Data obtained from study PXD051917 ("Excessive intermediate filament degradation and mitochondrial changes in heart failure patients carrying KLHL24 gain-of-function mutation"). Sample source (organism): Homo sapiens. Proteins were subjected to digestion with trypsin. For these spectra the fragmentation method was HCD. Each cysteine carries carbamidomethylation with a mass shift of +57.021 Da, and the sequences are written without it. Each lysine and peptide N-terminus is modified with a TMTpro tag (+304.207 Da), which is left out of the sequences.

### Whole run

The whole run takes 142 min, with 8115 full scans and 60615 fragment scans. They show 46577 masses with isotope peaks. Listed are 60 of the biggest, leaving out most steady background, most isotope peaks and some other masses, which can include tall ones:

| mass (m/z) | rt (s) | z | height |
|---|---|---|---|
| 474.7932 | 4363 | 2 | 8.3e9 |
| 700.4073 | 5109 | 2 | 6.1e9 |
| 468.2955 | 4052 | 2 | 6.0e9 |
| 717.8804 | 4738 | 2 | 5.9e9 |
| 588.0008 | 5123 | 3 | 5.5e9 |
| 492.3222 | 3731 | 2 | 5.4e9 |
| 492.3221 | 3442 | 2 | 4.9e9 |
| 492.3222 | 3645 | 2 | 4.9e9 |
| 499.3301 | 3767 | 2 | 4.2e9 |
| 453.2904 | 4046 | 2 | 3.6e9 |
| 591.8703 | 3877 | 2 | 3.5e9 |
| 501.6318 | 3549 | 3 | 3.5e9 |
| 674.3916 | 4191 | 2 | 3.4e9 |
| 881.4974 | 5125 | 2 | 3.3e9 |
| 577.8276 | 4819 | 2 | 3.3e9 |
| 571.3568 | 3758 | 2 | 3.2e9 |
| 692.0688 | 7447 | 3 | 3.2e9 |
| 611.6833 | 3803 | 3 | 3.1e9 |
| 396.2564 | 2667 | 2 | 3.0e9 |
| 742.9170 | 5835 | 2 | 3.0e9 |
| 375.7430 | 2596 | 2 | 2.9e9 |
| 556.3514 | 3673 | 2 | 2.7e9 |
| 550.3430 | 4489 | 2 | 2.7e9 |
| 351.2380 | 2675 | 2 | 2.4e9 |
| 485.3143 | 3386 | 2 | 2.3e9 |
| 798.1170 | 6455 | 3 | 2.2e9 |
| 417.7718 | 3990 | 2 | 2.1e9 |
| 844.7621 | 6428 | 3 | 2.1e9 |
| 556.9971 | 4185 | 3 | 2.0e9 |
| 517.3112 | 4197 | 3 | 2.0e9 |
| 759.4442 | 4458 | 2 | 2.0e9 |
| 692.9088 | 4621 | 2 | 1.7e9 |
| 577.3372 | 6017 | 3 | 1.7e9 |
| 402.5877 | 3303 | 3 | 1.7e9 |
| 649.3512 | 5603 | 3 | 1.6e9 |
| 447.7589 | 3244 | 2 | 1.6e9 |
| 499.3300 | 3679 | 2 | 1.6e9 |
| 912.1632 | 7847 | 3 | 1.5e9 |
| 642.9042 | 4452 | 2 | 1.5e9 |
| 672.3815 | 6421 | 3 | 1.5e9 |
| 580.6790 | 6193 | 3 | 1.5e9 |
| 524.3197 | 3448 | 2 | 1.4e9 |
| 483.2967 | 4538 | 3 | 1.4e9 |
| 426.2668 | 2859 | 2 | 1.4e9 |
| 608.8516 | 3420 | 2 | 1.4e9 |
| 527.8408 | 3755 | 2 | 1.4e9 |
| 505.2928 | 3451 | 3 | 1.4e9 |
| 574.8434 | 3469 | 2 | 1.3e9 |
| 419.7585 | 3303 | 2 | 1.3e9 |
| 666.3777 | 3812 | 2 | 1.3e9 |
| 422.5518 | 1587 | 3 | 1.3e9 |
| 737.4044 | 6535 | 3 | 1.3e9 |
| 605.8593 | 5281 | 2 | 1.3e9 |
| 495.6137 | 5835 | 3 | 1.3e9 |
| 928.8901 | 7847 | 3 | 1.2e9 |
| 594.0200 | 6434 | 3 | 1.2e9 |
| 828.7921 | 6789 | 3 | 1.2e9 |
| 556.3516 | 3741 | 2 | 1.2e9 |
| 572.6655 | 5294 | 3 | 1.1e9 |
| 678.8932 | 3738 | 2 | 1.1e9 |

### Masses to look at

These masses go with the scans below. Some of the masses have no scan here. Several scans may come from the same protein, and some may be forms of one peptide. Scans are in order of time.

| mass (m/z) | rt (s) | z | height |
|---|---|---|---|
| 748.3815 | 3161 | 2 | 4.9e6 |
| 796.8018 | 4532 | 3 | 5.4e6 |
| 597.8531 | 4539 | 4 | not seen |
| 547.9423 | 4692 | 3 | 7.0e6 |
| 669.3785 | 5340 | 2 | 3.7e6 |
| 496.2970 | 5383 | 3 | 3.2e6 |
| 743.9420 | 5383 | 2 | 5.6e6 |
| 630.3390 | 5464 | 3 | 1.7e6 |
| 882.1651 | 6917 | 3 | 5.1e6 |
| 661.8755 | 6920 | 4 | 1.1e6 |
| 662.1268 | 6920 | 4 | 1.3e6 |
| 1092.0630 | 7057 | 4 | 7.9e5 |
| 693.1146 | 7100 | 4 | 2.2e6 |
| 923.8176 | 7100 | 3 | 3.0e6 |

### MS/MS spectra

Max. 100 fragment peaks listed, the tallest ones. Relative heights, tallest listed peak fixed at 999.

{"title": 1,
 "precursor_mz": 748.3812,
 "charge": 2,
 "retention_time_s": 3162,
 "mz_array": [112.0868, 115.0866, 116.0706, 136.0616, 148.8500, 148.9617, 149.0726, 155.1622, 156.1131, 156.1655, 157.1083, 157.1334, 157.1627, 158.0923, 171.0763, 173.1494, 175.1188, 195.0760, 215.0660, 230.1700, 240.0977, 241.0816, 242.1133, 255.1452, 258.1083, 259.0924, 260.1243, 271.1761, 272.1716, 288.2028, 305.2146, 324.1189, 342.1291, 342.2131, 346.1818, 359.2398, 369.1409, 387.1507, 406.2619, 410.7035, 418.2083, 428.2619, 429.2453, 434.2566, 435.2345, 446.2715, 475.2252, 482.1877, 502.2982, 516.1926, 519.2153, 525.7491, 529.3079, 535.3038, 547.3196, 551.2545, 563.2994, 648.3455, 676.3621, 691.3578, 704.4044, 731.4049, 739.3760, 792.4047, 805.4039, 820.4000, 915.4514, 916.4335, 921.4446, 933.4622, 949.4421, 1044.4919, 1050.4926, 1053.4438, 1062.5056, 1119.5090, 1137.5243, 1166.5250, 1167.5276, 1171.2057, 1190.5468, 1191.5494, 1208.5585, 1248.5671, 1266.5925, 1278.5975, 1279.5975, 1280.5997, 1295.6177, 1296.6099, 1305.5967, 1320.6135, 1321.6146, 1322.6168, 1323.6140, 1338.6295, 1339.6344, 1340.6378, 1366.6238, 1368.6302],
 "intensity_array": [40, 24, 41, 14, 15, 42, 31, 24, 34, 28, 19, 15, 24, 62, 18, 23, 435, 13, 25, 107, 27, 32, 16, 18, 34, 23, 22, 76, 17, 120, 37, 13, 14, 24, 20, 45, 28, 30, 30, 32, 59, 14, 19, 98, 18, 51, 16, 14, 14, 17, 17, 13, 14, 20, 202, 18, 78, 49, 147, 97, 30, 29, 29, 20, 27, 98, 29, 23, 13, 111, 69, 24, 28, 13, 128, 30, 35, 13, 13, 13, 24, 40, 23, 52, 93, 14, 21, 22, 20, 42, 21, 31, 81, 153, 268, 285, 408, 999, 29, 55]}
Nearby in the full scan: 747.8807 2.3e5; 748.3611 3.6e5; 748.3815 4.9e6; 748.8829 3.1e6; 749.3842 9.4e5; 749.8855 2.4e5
Peak annotations: 112.09 -> imm(R-NH3), 157.11 -> y1-H2O, 158.09 -> y1-NH3, 175.12 -> y1, 242.11 -> internal TSA-H2O, 260.12 -> internal TSA, 271.18 -> y2-NH3, 288.20 -> y2, 305.21 -> tag ion, 342.21 -> y3-NH3, 359.24 -> y3, 369.14 -> internal EQE-H2O, 387.15 -> internal EQE, 406.26 -> a1, 428.26 -> y4-H2O, 429.25 -> y4-NH3, 434.26 -> b1, 446.27 -> y4, 516.19 -> internal EQEE, 529.31 -> y5-H2O, 535.30 -> a2, 547.32 -> y5, 563.30 -> b2, 676.36 -> y6, 691.36 -> b3, 739.38 -> prec-H2O++, 792.40 -> a4, 805.40 -> y7, 820.40 -> b4, 915.45 -> y8-H2O, 916.43 -> y8-NH3, 921.44 -> a5, 933.46 -> y8, 949.44 -> b5, 1044.49 -> y9-H2O, 1050.49 -> b6, 1062.51 -> y9, 1119.51 -> b7-H2O, 1137.52 -> b7, 1190.55 -> b8-H2O, 1208.56 -> b8
Interpretation: EEQEETSAIR [secure]
From: Protein transport protein Sec24D (SEC24D, O94855)

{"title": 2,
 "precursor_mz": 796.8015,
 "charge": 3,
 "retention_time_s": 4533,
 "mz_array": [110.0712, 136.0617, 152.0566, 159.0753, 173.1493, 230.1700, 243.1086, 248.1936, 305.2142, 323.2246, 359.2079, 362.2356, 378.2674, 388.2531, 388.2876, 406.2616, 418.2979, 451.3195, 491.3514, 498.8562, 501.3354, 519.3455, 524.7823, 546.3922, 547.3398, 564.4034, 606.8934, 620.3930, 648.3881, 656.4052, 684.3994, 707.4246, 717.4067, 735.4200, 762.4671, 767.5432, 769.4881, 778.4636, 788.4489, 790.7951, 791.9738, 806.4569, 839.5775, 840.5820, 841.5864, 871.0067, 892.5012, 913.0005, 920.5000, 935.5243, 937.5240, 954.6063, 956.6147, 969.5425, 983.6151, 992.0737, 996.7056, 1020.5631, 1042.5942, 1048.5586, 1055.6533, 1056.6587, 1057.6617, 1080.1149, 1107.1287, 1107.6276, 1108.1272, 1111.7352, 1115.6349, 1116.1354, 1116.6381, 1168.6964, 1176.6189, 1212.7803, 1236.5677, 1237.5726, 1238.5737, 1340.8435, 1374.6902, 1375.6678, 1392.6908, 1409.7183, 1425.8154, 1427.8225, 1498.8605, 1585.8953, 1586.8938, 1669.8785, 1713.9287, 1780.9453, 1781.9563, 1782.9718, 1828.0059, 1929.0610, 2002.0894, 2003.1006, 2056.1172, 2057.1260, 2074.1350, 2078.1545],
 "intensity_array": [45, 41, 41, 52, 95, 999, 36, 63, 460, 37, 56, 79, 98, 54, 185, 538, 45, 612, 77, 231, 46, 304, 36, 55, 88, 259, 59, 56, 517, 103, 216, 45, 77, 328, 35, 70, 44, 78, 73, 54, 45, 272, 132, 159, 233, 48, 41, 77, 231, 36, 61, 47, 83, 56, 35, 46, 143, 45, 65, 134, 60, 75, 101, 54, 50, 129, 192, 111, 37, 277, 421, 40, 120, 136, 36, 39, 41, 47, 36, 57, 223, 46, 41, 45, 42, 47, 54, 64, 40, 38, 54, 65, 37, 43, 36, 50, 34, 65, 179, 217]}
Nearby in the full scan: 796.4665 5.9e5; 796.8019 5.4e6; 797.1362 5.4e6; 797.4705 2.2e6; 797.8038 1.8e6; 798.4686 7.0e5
Peak annotations: 159.08 -> internal SA, 243.11 -> internal NQ, 305.21 -> tag ion, 378.27 -> a1, 406.26 -> b1, 451.32 -> y1, 491.35 -> a2, 498.86 -> y3++, 501.34 -> b2-H2O, 519.35 -> b2, 546.39 -> y2-H2O, 564.40 -> y2, 606.89 -> y5++, 620.39 -> a3, 648.39 -> b3, 707.42 -> a4, 717.41 -> b4-H2O, 735.42 -> b4, 762.47 -> internal TDKL, 778.46 -> a5, 788.45 -> b5-H2O, 790.80 -> prec-H2O+++, 791.97 -> y8++, 806.46 -> b5, 871.01 -> y10++, 892.50 -> a6, 913.00 -> b11++, 920.50 -> b6, 935.52 -> y11++, 969.54 -> b12++, 992.07 -> y12++, 996.71 -> y3, 1020.56 -> a7, 1048.56 -> b7, 1111.74 -> y4, 1176.62 -> b8, 1212.78 -> y5, 1340.84 -> y6, 1374.69 -> b10-H2O, 1375.67 -> b10-NH3, 1392.69 -> b10
Interpretation: TIESANQQTDKLK [secure]
From: Signal recognition particle subunit SRP72 (SRP72, O76094)

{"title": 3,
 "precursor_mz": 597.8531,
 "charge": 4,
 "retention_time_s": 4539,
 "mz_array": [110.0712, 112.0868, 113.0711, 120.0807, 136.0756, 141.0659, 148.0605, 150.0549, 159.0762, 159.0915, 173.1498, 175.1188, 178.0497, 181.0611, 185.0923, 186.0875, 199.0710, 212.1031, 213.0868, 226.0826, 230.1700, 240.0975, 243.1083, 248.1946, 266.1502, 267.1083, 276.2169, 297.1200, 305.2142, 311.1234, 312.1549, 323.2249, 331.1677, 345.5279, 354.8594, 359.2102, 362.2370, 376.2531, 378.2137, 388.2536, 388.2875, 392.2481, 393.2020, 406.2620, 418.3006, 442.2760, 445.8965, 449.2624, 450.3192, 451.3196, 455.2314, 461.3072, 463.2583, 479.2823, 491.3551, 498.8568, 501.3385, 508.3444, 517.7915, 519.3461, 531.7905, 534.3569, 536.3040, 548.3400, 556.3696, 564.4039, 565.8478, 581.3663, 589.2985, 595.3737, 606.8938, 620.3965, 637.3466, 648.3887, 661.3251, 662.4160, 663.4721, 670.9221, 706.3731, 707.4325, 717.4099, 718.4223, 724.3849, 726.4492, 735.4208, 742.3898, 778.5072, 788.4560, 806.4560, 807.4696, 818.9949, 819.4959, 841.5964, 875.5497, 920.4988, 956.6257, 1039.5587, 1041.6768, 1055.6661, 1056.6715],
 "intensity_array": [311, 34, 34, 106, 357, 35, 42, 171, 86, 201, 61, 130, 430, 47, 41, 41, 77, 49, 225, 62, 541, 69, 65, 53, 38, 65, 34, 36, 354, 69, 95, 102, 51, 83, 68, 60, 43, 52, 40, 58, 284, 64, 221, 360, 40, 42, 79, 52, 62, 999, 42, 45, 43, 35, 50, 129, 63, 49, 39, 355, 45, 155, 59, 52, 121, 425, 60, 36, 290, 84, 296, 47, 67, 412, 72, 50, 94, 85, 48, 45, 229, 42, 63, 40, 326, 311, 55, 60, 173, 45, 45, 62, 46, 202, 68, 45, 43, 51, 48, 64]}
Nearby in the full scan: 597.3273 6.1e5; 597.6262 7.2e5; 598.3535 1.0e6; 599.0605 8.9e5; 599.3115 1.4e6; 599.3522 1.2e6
Same neutral mass as scan 2, at another charge and at about the same time. Shared peaks include that scan's b3, b4, b5, b6, y1, y2, y3++ and y5++.
Peak annotations: 305.21 -> tag ion, 406.26 -> b1, 451.32 -> y1, 491.36 -> a2, 498.86 -> y3++, 501.34 -> b2-H2O, 519.35 -> b2, 556.37 -> y4++, 564.40 -> y2, 606.89 -> y5++, 620.40 -> a3, 648.39 -> b3, 662.42 -> y6-NH3++, 670.92 -> y6++, 717.41 -> b4-H2O, 735.42 -> b4, 806.46 -> b5, 920.50 -> b6
Interpretation: TIESANQQTDKLK [secure]
From: Signal recognition particle subunit SRP72 (SRP72, O76094)

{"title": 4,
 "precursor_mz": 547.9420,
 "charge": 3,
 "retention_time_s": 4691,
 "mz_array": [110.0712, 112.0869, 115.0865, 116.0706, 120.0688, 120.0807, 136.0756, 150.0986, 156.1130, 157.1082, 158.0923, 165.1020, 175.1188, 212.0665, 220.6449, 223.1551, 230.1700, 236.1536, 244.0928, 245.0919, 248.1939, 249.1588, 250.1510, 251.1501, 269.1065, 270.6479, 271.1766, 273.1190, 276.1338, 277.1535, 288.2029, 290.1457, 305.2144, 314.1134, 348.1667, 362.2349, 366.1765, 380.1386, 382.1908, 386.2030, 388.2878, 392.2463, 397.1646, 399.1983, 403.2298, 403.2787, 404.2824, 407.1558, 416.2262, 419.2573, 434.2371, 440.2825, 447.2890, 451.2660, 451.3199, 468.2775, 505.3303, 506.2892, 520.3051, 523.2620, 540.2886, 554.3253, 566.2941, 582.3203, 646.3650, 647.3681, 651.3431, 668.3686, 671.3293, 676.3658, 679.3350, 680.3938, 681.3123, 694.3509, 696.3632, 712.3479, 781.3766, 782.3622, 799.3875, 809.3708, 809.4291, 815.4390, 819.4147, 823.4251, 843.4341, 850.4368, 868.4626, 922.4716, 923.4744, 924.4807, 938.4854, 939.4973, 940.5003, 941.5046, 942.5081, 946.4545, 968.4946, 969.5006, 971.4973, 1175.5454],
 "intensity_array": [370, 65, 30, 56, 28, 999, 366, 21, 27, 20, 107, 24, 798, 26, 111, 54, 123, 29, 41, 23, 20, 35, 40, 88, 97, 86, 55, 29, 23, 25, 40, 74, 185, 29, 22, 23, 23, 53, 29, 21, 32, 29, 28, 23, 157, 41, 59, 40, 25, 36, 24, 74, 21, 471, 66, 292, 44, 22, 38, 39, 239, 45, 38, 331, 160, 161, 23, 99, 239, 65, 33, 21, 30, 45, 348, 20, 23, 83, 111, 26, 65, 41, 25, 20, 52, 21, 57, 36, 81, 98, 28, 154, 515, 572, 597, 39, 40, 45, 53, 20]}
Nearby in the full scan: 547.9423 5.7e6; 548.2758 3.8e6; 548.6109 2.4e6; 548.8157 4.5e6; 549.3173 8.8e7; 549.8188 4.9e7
Peak annotations: 110.07 -> imm(H), 112.09 -> imm(R-NH3), 120.08 -> imm(F), 136.08 -> imm(Y), 157.11 -> y1-H2O, 158.09 -> y1-NH3, 175.12 -> y1, 223.16 -> internal HL-CO, 251.15 -> internal HL, 269.11 -> internal MH, 270.65 -> y4++, 273.12 -> y2-NH3, 276.13 -> internal FQ, 290.15 -> y2, 305.21 -> tag ion, 366.18 -> internal HLD, 382.19 -> internal MHL, 386.20 -> y3-NH3, 397.16 -> internal QMH, 403.23 -> y3, 440.28 -> a1, 468.28 -> b1, 523.26 -> y4-NH3, 540.29 -> y4, 554.33 -> a2, 582.32 -> b2, 668.37 -> a3, 671.33 -> y5, 679.34 -> b3-NH3, 696.36 -> b3, 781.38 -> y6-H2O, 782.36 -> y6-NH3, 799.39 -> y6, 815.44 -> a4, 843.43 -> b4, 946.45 -> y7, 971.50 -> b5
Interpretation: YNNFQMHLDR [secure]
From: Protein transport protein Sec24D (SEC24D, O94855)

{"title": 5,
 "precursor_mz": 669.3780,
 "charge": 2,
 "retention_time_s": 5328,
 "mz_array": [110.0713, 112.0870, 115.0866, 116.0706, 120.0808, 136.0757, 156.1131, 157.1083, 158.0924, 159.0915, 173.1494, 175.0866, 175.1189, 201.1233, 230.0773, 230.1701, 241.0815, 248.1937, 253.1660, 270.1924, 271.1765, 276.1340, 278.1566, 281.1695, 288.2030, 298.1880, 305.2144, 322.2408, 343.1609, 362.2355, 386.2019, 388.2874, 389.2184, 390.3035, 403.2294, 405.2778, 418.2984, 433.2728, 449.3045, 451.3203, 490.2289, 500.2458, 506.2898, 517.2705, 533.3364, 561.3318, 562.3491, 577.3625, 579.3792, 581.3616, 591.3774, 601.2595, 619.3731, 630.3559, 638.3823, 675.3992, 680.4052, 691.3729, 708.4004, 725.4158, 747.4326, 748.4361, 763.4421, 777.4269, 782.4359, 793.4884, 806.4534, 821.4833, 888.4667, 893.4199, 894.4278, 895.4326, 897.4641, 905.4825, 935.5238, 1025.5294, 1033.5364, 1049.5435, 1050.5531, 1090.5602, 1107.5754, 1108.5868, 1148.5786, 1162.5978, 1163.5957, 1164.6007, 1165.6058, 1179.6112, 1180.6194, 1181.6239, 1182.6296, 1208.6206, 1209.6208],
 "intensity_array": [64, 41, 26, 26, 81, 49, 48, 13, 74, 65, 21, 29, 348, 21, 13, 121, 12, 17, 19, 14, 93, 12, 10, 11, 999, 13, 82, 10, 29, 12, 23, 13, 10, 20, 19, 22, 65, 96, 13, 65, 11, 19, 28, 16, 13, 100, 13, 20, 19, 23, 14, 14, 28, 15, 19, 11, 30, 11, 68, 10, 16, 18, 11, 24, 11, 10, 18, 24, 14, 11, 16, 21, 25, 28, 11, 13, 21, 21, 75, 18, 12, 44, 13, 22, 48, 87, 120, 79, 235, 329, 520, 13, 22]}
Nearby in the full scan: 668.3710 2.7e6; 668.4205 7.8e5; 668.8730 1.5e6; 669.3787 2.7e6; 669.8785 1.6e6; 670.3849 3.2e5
Peak annotations: 112.09 -> imm(R-NH3), 120.08 -> imm(F), 157.11 -> y1-H2O, 158.09 -> y1-NH3, 175.12 -> y1, 230.08 -> internal ND, 270.19 -> y2-H2O, 271.18 -> y2-NH3, 276.13 -> internal QF, 288.20 -> y2, 305.21 -> tag ion, 343.16 -> internal LND, 386.20 -> y3-NH3, 389.22 -> y6++, 403.23 -> y3, 405.28 -> a1, 433.27 -> b1, 490.23 -> internal FLND, 500.25 -> y4-NH3, 517.27 -> y4, 533.34 -> a2, 561.33 -> b2, 630.36 -> y5, 680.41 -> a3, 691.37 -> b3-NH3, 708.40 -> b3, 777.43 -> y6, 793.49 -> a4, 821.48 -> b4, 905.48 -> y7, 935.52 -> b5, 1033.54 -> b6-NH3, 1050.55 -> b6
Interpretation: QQFLNDLR [secure]
From: Protein transport protein Sec24D (SEC24D, O94855)

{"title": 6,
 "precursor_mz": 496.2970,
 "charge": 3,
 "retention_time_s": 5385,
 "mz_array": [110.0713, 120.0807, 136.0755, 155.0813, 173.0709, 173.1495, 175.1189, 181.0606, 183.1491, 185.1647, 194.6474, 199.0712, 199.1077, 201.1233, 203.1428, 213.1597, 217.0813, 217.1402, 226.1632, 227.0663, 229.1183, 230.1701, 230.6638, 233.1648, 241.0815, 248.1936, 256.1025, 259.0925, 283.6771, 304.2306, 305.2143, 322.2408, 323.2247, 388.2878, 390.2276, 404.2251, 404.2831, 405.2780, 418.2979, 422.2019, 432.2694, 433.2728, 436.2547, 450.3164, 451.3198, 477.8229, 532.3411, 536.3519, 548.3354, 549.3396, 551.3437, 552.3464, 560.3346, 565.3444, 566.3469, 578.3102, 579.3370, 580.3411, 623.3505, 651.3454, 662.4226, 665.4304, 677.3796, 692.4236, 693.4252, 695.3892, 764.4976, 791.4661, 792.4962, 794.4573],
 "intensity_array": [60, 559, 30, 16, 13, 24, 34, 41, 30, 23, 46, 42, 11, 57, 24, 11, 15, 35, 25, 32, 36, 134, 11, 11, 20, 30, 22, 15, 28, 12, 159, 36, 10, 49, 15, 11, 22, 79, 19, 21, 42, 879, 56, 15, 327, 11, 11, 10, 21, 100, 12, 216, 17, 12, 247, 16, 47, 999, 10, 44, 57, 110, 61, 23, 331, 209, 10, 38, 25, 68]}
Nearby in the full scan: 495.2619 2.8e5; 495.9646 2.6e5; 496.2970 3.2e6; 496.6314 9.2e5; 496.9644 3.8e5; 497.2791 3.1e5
Peak annotations: 120.08 -> imm(F), 185.16 -> internal LV-CO, 201.12 -> internal VE-CO, 213.16 -> internal LV, 226.16 -> y1++, 229.12 -> internal VE, 283.68 -> y2++, 305.21 -> tag ion, 405.28 -> a1, 433.27 -> b1, 451.32 -> y1, 548.34 -> y2-H2O, 552.35 -> a2, 566.35 -> y2, 580.34 -> b2, 665.43 -> a3, 677.38 -> y3-H2O, 693.43 -> b3, 695.39 -> y3, 764.50 -> a4, 792.50 -> b4, 794.46 -> y4
Interpretation: QFLVEDK [secure]
From: Protein transport protein Sec24D (SEC24D, O94855)

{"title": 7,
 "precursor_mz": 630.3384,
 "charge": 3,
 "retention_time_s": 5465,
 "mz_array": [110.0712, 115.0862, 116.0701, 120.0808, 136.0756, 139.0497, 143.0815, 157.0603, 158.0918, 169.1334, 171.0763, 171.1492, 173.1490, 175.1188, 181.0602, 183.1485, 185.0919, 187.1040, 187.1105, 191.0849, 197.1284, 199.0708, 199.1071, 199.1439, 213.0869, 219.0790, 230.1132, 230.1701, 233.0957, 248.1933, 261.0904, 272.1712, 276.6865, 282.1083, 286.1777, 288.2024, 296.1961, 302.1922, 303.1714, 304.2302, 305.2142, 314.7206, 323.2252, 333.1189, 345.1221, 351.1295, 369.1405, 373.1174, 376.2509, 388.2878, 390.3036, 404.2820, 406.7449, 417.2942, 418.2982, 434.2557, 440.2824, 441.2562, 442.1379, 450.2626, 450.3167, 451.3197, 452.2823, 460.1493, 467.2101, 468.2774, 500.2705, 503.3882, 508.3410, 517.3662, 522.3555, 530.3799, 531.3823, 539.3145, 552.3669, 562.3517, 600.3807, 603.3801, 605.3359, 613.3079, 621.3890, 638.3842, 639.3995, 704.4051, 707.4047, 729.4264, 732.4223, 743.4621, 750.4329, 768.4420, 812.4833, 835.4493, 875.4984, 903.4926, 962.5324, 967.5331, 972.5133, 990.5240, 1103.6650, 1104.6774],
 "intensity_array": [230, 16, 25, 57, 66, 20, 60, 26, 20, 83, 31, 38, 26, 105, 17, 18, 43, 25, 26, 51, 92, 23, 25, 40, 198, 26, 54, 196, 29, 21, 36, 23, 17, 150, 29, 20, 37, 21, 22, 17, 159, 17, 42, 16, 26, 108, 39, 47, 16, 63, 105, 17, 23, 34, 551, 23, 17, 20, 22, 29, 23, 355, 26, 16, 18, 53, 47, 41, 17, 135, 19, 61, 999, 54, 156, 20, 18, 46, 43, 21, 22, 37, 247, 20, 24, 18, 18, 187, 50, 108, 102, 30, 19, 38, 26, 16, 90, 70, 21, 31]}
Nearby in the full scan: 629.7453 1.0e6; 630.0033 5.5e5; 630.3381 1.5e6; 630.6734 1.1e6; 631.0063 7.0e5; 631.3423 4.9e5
Peak annotations: 185.09 -> internal PD-CO, 191.08 -> internal SM-CO, 213.09 -> internal PD, 219.08 -> internal SM, 233.10 -> internal ME-CO, 261.09 -> internal ME, 276.69 -> y2++, 305.21 -> tag ion, 373.12 -> internal PDC, 390.30 -> a1, 418.30 -> b1, 451.32 -> y1, 460.15 -> internal PDCS, 503.39 -> a2, 531.38 -> b2, 552.37 -> y2, 621.39 -> y3-H2O, 639.40 -> y3, 743.46 -> b4, 750.43 -> y4-H2O, 768.44 -> y4, 875.50 -> a5, 903.49 -> b5, 962.53 -> a6, 972.51 -> b6-H2O, 990.52 -> b6
Interpretation: IIPDCSMESTK [secure]
From: Upstream stimulatory factor 1 (USF1, P22415)

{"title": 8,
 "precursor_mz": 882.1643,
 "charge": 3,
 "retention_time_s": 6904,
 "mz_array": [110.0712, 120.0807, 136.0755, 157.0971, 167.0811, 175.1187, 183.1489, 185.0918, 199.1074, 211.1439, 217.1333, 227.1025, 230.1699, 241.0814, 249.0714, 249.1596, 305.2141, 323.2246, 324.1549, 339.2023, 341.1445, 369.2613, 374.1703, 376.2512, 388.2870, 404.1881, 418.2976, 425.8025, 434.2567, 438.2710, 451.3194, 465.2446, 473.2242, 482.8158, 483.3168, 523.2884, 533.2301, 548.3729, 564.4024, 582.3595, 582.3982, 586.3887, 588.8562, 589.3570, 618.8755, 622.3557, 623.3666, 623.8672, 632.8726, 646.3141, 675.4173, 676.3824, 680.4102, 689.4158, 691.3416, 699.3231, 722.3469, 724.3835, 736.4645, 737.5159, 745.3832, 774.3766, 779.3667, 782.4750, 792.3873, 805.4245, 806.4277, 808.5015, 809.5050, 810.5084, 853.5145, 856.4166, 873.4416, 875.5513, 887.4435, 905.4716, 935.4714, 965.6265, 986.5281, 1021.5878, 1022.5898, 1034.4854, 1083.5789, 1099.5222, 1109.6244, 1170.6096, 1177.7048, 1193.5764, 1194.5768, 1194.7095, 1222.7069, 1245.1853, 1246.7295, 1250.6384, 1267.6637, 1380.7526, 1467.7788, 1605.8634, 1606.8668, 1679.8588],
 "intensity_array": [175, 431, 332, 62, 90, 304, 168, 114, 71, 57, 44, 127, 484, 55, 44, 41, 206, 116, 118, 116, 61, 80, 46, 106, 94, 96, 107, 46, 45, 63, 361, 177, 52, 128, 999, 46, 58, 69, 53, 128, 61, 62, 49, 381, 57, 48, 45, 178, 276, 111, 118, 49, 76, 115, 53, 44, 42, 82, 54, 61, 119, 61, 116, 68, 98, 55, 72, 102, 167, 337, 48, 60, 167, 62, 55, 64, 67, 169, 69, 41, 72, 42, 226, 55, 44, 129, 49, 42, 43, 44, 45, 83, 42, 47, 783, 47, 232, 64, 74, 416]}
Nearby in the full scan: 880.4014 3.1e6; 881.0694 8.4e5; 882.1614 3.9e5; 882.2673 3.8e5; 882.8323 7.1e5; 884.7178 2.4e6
Peak annotations: 157.10 -> internal PS-CO, 167.08 -> internal PS-H2O, 175.12 -> y1, 183.15 -> internal IP-CO, 185.09 -> internal PS, 211.14 -> internal IP, 305.21 -> tag ion, 339.20 -> internal PIQ, 369.26 -> b1++, 404.19 -> y3, 425.80 -> b2++, 438.27 -> internal PIQV, 483.32 -> b3++, 523.29 -> internal PSPIQ, 533.23 -> y4, 589.36 -> b5++, 622.36 -> internal PSPIQV, 623.87 -> b6-H2O++, 632.87 -> b6++, 646.31 -> y5, 680.41 -> b7-H2O++, 689.42 -> b7++, 737.52 -> b1, 745.38 -> y6, 856.42 -> y7-NH3, 873.44 -> y7, 965.63 -> b3, 986.53 -> y8, 1083.58 -> y9, 1170.61 -> y10, 1177.70 -> b5, 1246.73 -> b6-H2O, 1250.64 -> y11-NH3, 1267.66 -> y11, 1380.75 -> y12, 1467.78 -> y13, 1679.86 -> y15
Interpretation: KLDPDSIPSPIQVIENDR [secure]
From: Protein transport protein Sec24D (SEC24D, O94855)

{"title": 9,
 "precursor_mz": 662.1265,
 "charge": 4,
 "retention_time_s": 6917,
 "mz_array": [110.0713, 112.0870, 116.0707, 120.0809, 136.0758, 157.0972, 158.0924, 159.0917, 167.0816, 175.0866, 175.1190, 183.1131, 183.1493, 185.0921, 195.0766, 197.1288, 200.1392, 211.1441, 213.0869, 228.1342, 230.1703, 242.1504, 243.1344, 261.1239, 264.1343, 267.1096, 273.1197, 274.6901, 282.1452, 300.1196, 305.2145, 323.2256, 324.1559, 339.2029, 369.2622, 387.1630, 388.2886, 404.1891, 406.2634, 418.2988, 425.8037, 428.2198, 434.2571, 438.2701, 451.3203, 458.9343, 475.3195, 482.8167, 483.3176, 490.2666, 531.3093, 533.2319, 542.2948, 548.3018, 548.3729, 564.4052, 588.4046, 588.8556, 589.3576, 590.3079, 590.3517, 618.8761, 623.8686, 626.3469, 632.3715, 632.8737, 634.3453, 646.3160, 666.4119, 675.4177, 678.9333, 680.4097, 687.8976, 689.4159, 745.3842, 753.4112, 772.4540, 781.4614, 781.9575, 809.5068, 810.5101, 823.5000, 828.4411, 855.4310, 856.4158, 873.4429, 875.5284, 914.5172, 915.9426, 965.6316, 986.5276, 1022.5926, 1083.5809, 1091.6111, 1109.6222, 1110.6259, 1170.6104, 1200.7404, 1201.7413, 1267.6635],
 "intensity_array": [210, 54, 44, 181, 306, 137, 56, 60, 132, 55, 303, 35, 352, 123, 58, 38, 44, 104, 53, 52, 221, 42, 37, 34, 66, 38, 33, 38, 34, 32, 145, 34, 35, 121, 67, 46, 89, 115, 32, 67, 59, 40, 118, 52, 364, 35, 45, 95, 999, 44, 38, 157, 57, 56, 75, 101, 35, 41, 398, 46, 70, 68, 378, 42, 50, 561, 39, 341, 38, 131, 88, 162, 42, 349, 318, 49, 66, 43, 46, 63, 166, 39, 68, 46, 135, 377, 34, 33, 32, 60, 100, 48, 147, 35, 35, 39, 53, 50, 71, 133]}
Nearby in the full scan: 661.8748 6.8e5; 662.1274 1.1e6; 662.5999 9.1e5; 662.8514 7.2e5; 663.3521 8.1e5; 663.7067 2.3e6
Peak annotations: 112.09 -> imm(R-NH3), 157.10 -> internal PS-CO, 158.09 -> y1-NH3, 167.08 -> internal PS-H2O, 175.12 -> y1, 183.15 -> internal IP-CO, 185.09 -> internal PS, 200.14 -> internal QV-CO, 211.14 -> internal IP, 213.09 -> internal DP, 228.13 -> internal QV, 242.15 -> internal IQ, 243.13 -> internal IE, 264.13 -> internal PSP-H2O, 273.12 -> y2-NH3, 282.15 -> internal PSP, 300.12 -> internal PDS, 305.21 -> tag ion, 339.20 -> internal PIQ, 369.26 -> b1++, 387.16 -> y3-NH3, 404.19 -> y3, 425.80 -> b2++, 428.22 -> y7-H2O++, 438.27 -> internal PIQV, 483.32 -> b3++, 533.23 -> y4, 542.29 -> y9++, 589.36 -> b5++, 623.87 -> b6-H2O++, 632.87 -> b6++, 646.32 -> y5, 680.41 -> b7-H2O++, 689.42 -> b7++, 745.38 -> y6, 772.45 -> b9-H2O++, 781.46 -> b9++, 781.96 -> b9++ isotope, 855.43 -> y7-H2O, 856.42 -> y7-NH3, 873.44 -> y7, 965.63 -> b3, 986.53 -> y8, 1083.58 -> y9, 1170.61 -> y10, 1267.66 -> y11
Interpretation: KLDPDSIPSPIQVIENDR at M+1 [secure]
From: Protein transport protein Sec24D (SEC24D, O94855)

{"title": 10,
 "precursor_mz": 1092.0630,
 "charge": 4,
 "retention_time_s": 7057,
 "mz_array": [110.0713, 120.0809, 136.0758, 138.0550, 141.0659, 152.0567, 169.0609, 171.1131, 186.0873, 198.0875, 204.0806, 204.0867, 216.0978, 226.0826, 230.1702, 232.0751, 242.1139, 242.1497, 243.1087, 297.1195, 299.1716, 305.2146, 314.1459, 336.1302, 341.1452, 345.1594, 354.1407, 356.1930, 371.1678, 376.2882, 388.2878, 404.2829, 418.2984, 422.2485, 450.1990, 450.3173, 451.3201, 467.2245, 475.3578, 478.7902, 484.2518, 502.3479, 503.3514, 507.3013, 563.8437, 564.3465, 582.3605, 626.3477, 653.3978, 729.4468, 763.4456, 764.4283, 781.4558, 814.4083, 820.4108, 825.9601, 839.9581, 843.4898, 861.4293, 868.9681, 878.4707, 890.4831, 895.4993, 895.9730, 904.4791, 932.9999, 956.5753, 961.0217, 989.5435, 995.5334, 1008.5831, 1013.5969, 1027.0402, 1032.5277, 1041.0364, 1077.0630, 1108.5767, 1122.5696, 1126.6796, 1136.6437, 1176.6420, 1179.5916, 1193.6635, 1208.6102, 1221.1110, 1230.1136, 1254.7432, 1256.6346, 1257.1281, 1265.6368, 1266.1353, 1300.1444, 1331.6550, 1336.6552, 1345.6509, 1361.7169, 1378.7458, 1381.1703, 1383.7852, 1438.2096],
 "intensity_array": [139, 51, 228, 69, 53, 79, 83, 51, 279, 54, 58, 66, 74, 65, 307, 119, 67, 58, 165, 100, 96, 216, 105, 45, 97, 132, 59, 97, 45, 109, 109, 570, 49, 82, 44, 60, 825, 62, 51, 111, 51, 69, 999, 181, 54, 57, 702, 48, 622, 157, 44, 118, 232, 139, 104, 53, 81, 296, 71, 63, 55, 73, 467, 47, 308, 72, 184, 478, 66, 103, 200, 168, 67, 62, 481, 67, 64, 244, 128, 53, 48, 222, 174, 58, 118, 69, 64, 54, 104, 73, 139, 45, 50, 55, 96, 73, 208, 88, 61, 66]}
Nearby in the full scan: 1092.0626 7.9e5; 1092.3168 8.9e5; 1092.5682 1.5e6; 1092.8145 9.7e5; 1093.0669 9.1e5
Peak annotations: 110.07 -> imm(H), 136.08 -> imm(Y), 171.11 -> internal LG, 186.09 -> internal GQ, 198.09 -> internal NT-H2O, 204.08 -> internal AC-CO, 216.10 -> internal NT, 232.08 -> internal AC, 242.15 -> internal LQ, 243.11 -> internal NQ, 299.17 -> internal GLQ, 305.21 -> tag ion, 314.15 -> internal QGQ, 341.15 -> internal PEN, 345.16 -> internal CAL, 356.19 -> internal QLN, 371.17 -> internal GQGQ, 376.29 -> a1, 404.28 -> b1, 450.20 -> internal YNTA, 451.32 -> y1, 475.36 -> a2, 484.25 -> internal QLNQ, 503.35 -> b2, 564.35 -> y2-H2O, 582.36 -> y2, 653.40 -> y3, 729.45 -> b4, 763.45 -> y4-H2O, 764.43 -> y4-NH3, 781.46 -> y4, 839.96 -> b13++, 843.49 -> b5, 878.47 -> y5-NH3, 895.50 -> y5, 895.97 -> b14-NH3++, 904.48 -> b14++, 956.58 -> b6, 961.02 -> b15++, 995.53 -> y16-H2O++, 1008.58 -> y6, 1013.60 -> b7, 1032.53 -> b16-NH3++, 1041.04 -> b16++, 1122.57 -> b17++, 1126.68 -> b8, 1136.64 -> y7, 1176.64 -> y8-NH3, 1179.59 -> b18++, 1193.66 -> y8, 1221.11 -> b19-H2O++, 1230.11 -> b19++, 1254.74 -> b9, 1256.63 -> b20-H2O++, 1257.13 -> b20-NH3++, 1265.64 -> b20++, 1266.14 -> b20++ isotope, 1345.65 -> b21++, 1361.72 -> y10-NH3, 1378.75 -> y10, 1381.17 -> b22++, 1383.79 -> b10
Interpretation: VVPENLGLQEGTHELCYNTACALIGQGQLNQAMK [secure]
From: Signal recognition particle subunit SRP72 (SRP72, O76094)

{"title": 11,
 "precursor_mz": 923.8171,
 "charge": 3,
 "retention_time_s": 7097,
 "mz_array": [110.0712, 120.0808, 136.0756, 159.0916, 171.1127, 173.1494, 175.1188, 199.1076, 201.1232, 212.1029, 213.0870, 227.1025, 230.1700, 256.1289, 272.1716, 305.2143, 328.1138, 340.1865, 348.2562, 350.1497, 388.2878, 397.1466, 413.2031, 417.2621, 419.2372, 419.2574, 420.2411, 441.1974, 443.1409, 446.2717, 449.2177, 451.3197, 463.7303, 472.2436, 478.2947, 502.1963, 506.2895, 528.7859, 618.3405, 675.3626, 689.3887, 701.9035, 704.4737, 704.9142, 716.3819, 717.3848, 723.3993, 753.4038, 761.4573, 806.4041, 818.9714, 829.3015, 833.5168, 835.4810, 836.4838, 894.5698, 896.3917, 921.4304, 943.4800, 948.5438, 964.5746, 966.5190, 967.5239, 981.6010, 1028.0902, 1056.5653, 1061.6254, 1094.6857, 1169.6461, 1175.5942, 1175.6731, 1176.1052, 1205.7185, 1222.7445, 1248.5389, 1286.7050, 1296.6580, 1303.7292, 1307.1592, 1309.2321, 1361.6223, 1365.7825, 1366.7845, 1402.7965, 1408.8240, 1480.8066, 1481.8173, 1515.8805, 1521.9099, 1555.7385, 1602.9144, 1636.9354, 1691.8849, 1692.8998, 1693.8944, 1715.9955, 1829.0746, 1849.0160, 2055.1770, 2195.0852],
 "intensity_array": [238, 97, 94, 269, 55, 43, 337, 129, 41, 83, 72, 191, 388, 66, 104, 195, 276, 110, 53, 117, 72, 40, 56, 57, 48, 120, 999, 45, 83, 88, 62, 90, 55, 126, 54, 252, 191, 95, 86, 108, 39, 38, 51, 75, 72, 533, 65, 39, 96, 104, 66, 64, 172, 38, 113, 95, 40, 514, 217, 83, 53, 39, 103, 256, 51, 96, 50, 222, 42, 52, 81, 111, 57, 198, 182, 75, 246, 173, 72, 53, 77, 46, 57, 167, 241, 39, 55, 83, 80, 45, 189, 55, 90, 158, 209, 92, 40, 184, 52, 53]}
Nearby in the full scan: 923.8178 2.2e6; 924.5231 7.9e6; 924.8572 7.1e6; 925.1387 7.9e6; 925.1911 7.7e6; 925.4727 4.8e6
Peak annotations: 159.09 -> imm(W), 175.12 -> y1, 256.13 -> internal PTG, 305.21 -> tag ion, 328.11 -> internal DPD, 420.24 -> b1, 441.20 -> internal PDDI, 443.14 -> internal DPDD, 502.20 -> internal PTGMD, 618.34 -> b3, 675.36 -> b4, 704.91 -> y9++, 761.46 -> y10++, 806.40 -> b5, 818.97 -> y11++, 894.57 -> y5, 921.43 -> b6, 964.57 -> y6-NH3, 981.60 -> y6, 1094.69 -> y7, 1205.72 -> y8-NH3, 1222.74 -> y8, 1248.54 -> b9, 1361.62 -> b10, 1408.82 -> y9, 1521.91 -> y10, 1636.94 -> y11, 1849.02 -> y13
Interpretation: DPTGMDPDDIWQLSSSLKR [secure]
From: Signal peptidase complex subunit 2 (SPCS2, Q15005)
Further peaks fit a co-eluting peptide: FVDGLMIHSGDPVNYYVDTAVR [z=3] - 446.27 -> y4, 723.40 -> b4, 836.48 -> b5, 967.52 -> b6, 1296.66 -> y11, 1555.74 -> y14

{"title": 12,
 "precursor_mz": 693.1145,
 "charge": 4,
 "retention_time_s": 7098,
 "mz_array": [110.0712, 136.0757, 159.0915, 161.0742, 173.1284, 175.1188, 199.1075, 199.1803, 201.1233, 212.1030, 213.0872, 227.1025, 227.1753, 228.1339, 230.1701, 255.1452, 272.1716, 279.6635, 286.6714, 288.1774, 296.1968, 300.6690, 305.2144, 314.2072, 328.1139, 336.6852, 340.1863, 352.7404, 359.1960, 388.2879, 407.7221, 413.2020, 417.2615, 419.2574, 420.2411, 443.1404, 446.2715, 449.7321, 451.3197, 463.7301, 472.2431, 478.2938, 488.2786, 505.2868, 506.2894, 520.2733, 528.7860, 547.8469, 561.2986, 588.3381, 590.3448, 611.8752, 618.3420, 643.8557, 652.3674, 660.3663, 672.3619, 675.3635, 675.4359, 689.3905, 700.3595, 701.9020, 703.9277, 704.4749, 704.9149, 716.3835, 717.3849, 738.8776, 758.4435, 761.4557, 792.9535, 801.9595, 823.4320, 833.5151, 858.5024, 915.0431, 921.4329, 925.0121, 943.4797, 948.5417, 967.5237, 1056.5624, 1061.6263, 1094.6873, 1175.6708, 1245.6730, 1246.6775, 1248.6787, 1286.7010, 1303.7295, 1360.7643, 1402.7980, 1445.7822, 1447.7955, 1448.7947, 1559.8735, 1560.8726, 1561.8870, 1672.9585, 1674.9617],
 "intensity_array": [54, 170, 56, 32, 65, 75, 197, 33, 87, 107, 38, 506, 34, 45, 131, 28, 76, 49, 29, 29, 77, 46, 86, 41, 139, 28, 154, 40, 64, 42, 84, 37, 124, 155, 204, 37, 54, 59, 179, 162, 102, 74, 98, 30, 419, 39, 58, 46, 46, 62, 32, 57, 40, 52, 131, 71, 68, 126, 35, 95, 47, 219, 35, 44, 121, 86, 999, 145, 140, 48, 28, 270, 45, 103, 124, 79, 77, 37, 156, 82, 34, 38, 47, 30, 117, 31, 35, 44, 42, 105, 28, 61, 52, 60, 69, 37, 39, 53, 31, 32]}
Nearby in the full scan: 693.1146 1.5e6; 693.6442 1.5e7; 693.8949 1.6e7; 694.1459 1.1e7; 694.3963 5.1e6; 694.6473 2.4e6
Same neutral mass as scan 11, in a different charge state and at about the same time. Recurring here: that scan's b1, b3, b4, b6, y1, y7, y9++ and y10++.
Peak annotations: 159.09 -> imm(W), 175.12 -> y1, 305.21 -> tag ion, 420.24 -> b1, 547.85 -> y7++, 590.34 -> a3, 611.88 -> y8++, 618.34 -> b3, 675.36 -> b4, 704.91 -> y9++, 761.46 -> y10++, 921.43 -> b6, 925.01 -> y13++, 1094.69 -> y7
Interpretation: DPTGMDPDDIWQLSSSLKR [probable]
From: Signal peptidase complex subunit 2 (SPCS2, Q15005)
Further peaks fit a co-eluting peptide: FVDGLMIHSGDPVNYYVDTAVR [z=4] - 446.27 -> y4, 561.30 -> y5, 660.37 -> y6, 823.43 -> y7, 967.52 -> b6

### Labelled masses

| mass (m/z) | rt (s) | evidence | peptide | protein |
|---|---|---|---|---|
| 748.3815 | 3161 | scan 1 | EEQEETSAIR | SEC24D |
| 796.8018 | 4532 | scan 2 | TIESANQQTDKLK | SRP72 |
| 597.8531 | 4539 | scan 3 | TIESANQQTDKLK | SRP72 |
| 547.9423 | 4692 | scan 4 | YNNFQMHLDR | SEC24D |
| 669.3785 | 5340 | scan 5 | QQFLNDLR | SEC24D |
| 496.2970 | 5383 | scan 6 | QFLVEDK | SEC24D |
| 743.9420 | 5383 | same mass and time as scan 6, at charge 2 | QFLVEDK | SEC24D |
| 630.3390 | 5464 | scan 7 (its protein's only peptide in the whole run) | IIPDCSMESTK | USF1 (rests on one peptide) |
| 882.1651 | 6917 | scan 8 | KLDPDSIPSPIQVIENDR | SEC24D |
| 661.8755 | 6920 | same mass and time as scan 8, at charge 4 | KLDPDSIPSPIQVIENDR | SEC24D |
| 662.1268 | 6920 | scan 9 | KLDPDSIPSPIQVIENDR at M+1 | SEC24D |
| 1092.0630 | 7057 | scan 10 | VVPENLGLQEGTHELCYNTACALIGQGQLNQAMK | SRP72 |
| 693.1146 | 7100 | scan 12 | DPTGMDPDDIWQLSSSLKR | SPCS2 |
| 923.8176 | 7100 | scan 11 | DPTGMDPDDIWQLSSSLKR | SPCS2 |

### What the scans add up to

- Scans 1, 4, 5, 6, 8 and 9: 5 peptides of Protein transport protein Sec24D (SEC24D, O94855). These scans cover residues 258-275, 475-484, 661-678 and 1002-1008 of its 1032 residues.
- Scans 2, 3 and 10: 2 peptides of Signal recognition particle subunit SRP72 (SRP72, O76094). These scans cover residues 100-112 and 164-197 of its 671 residues.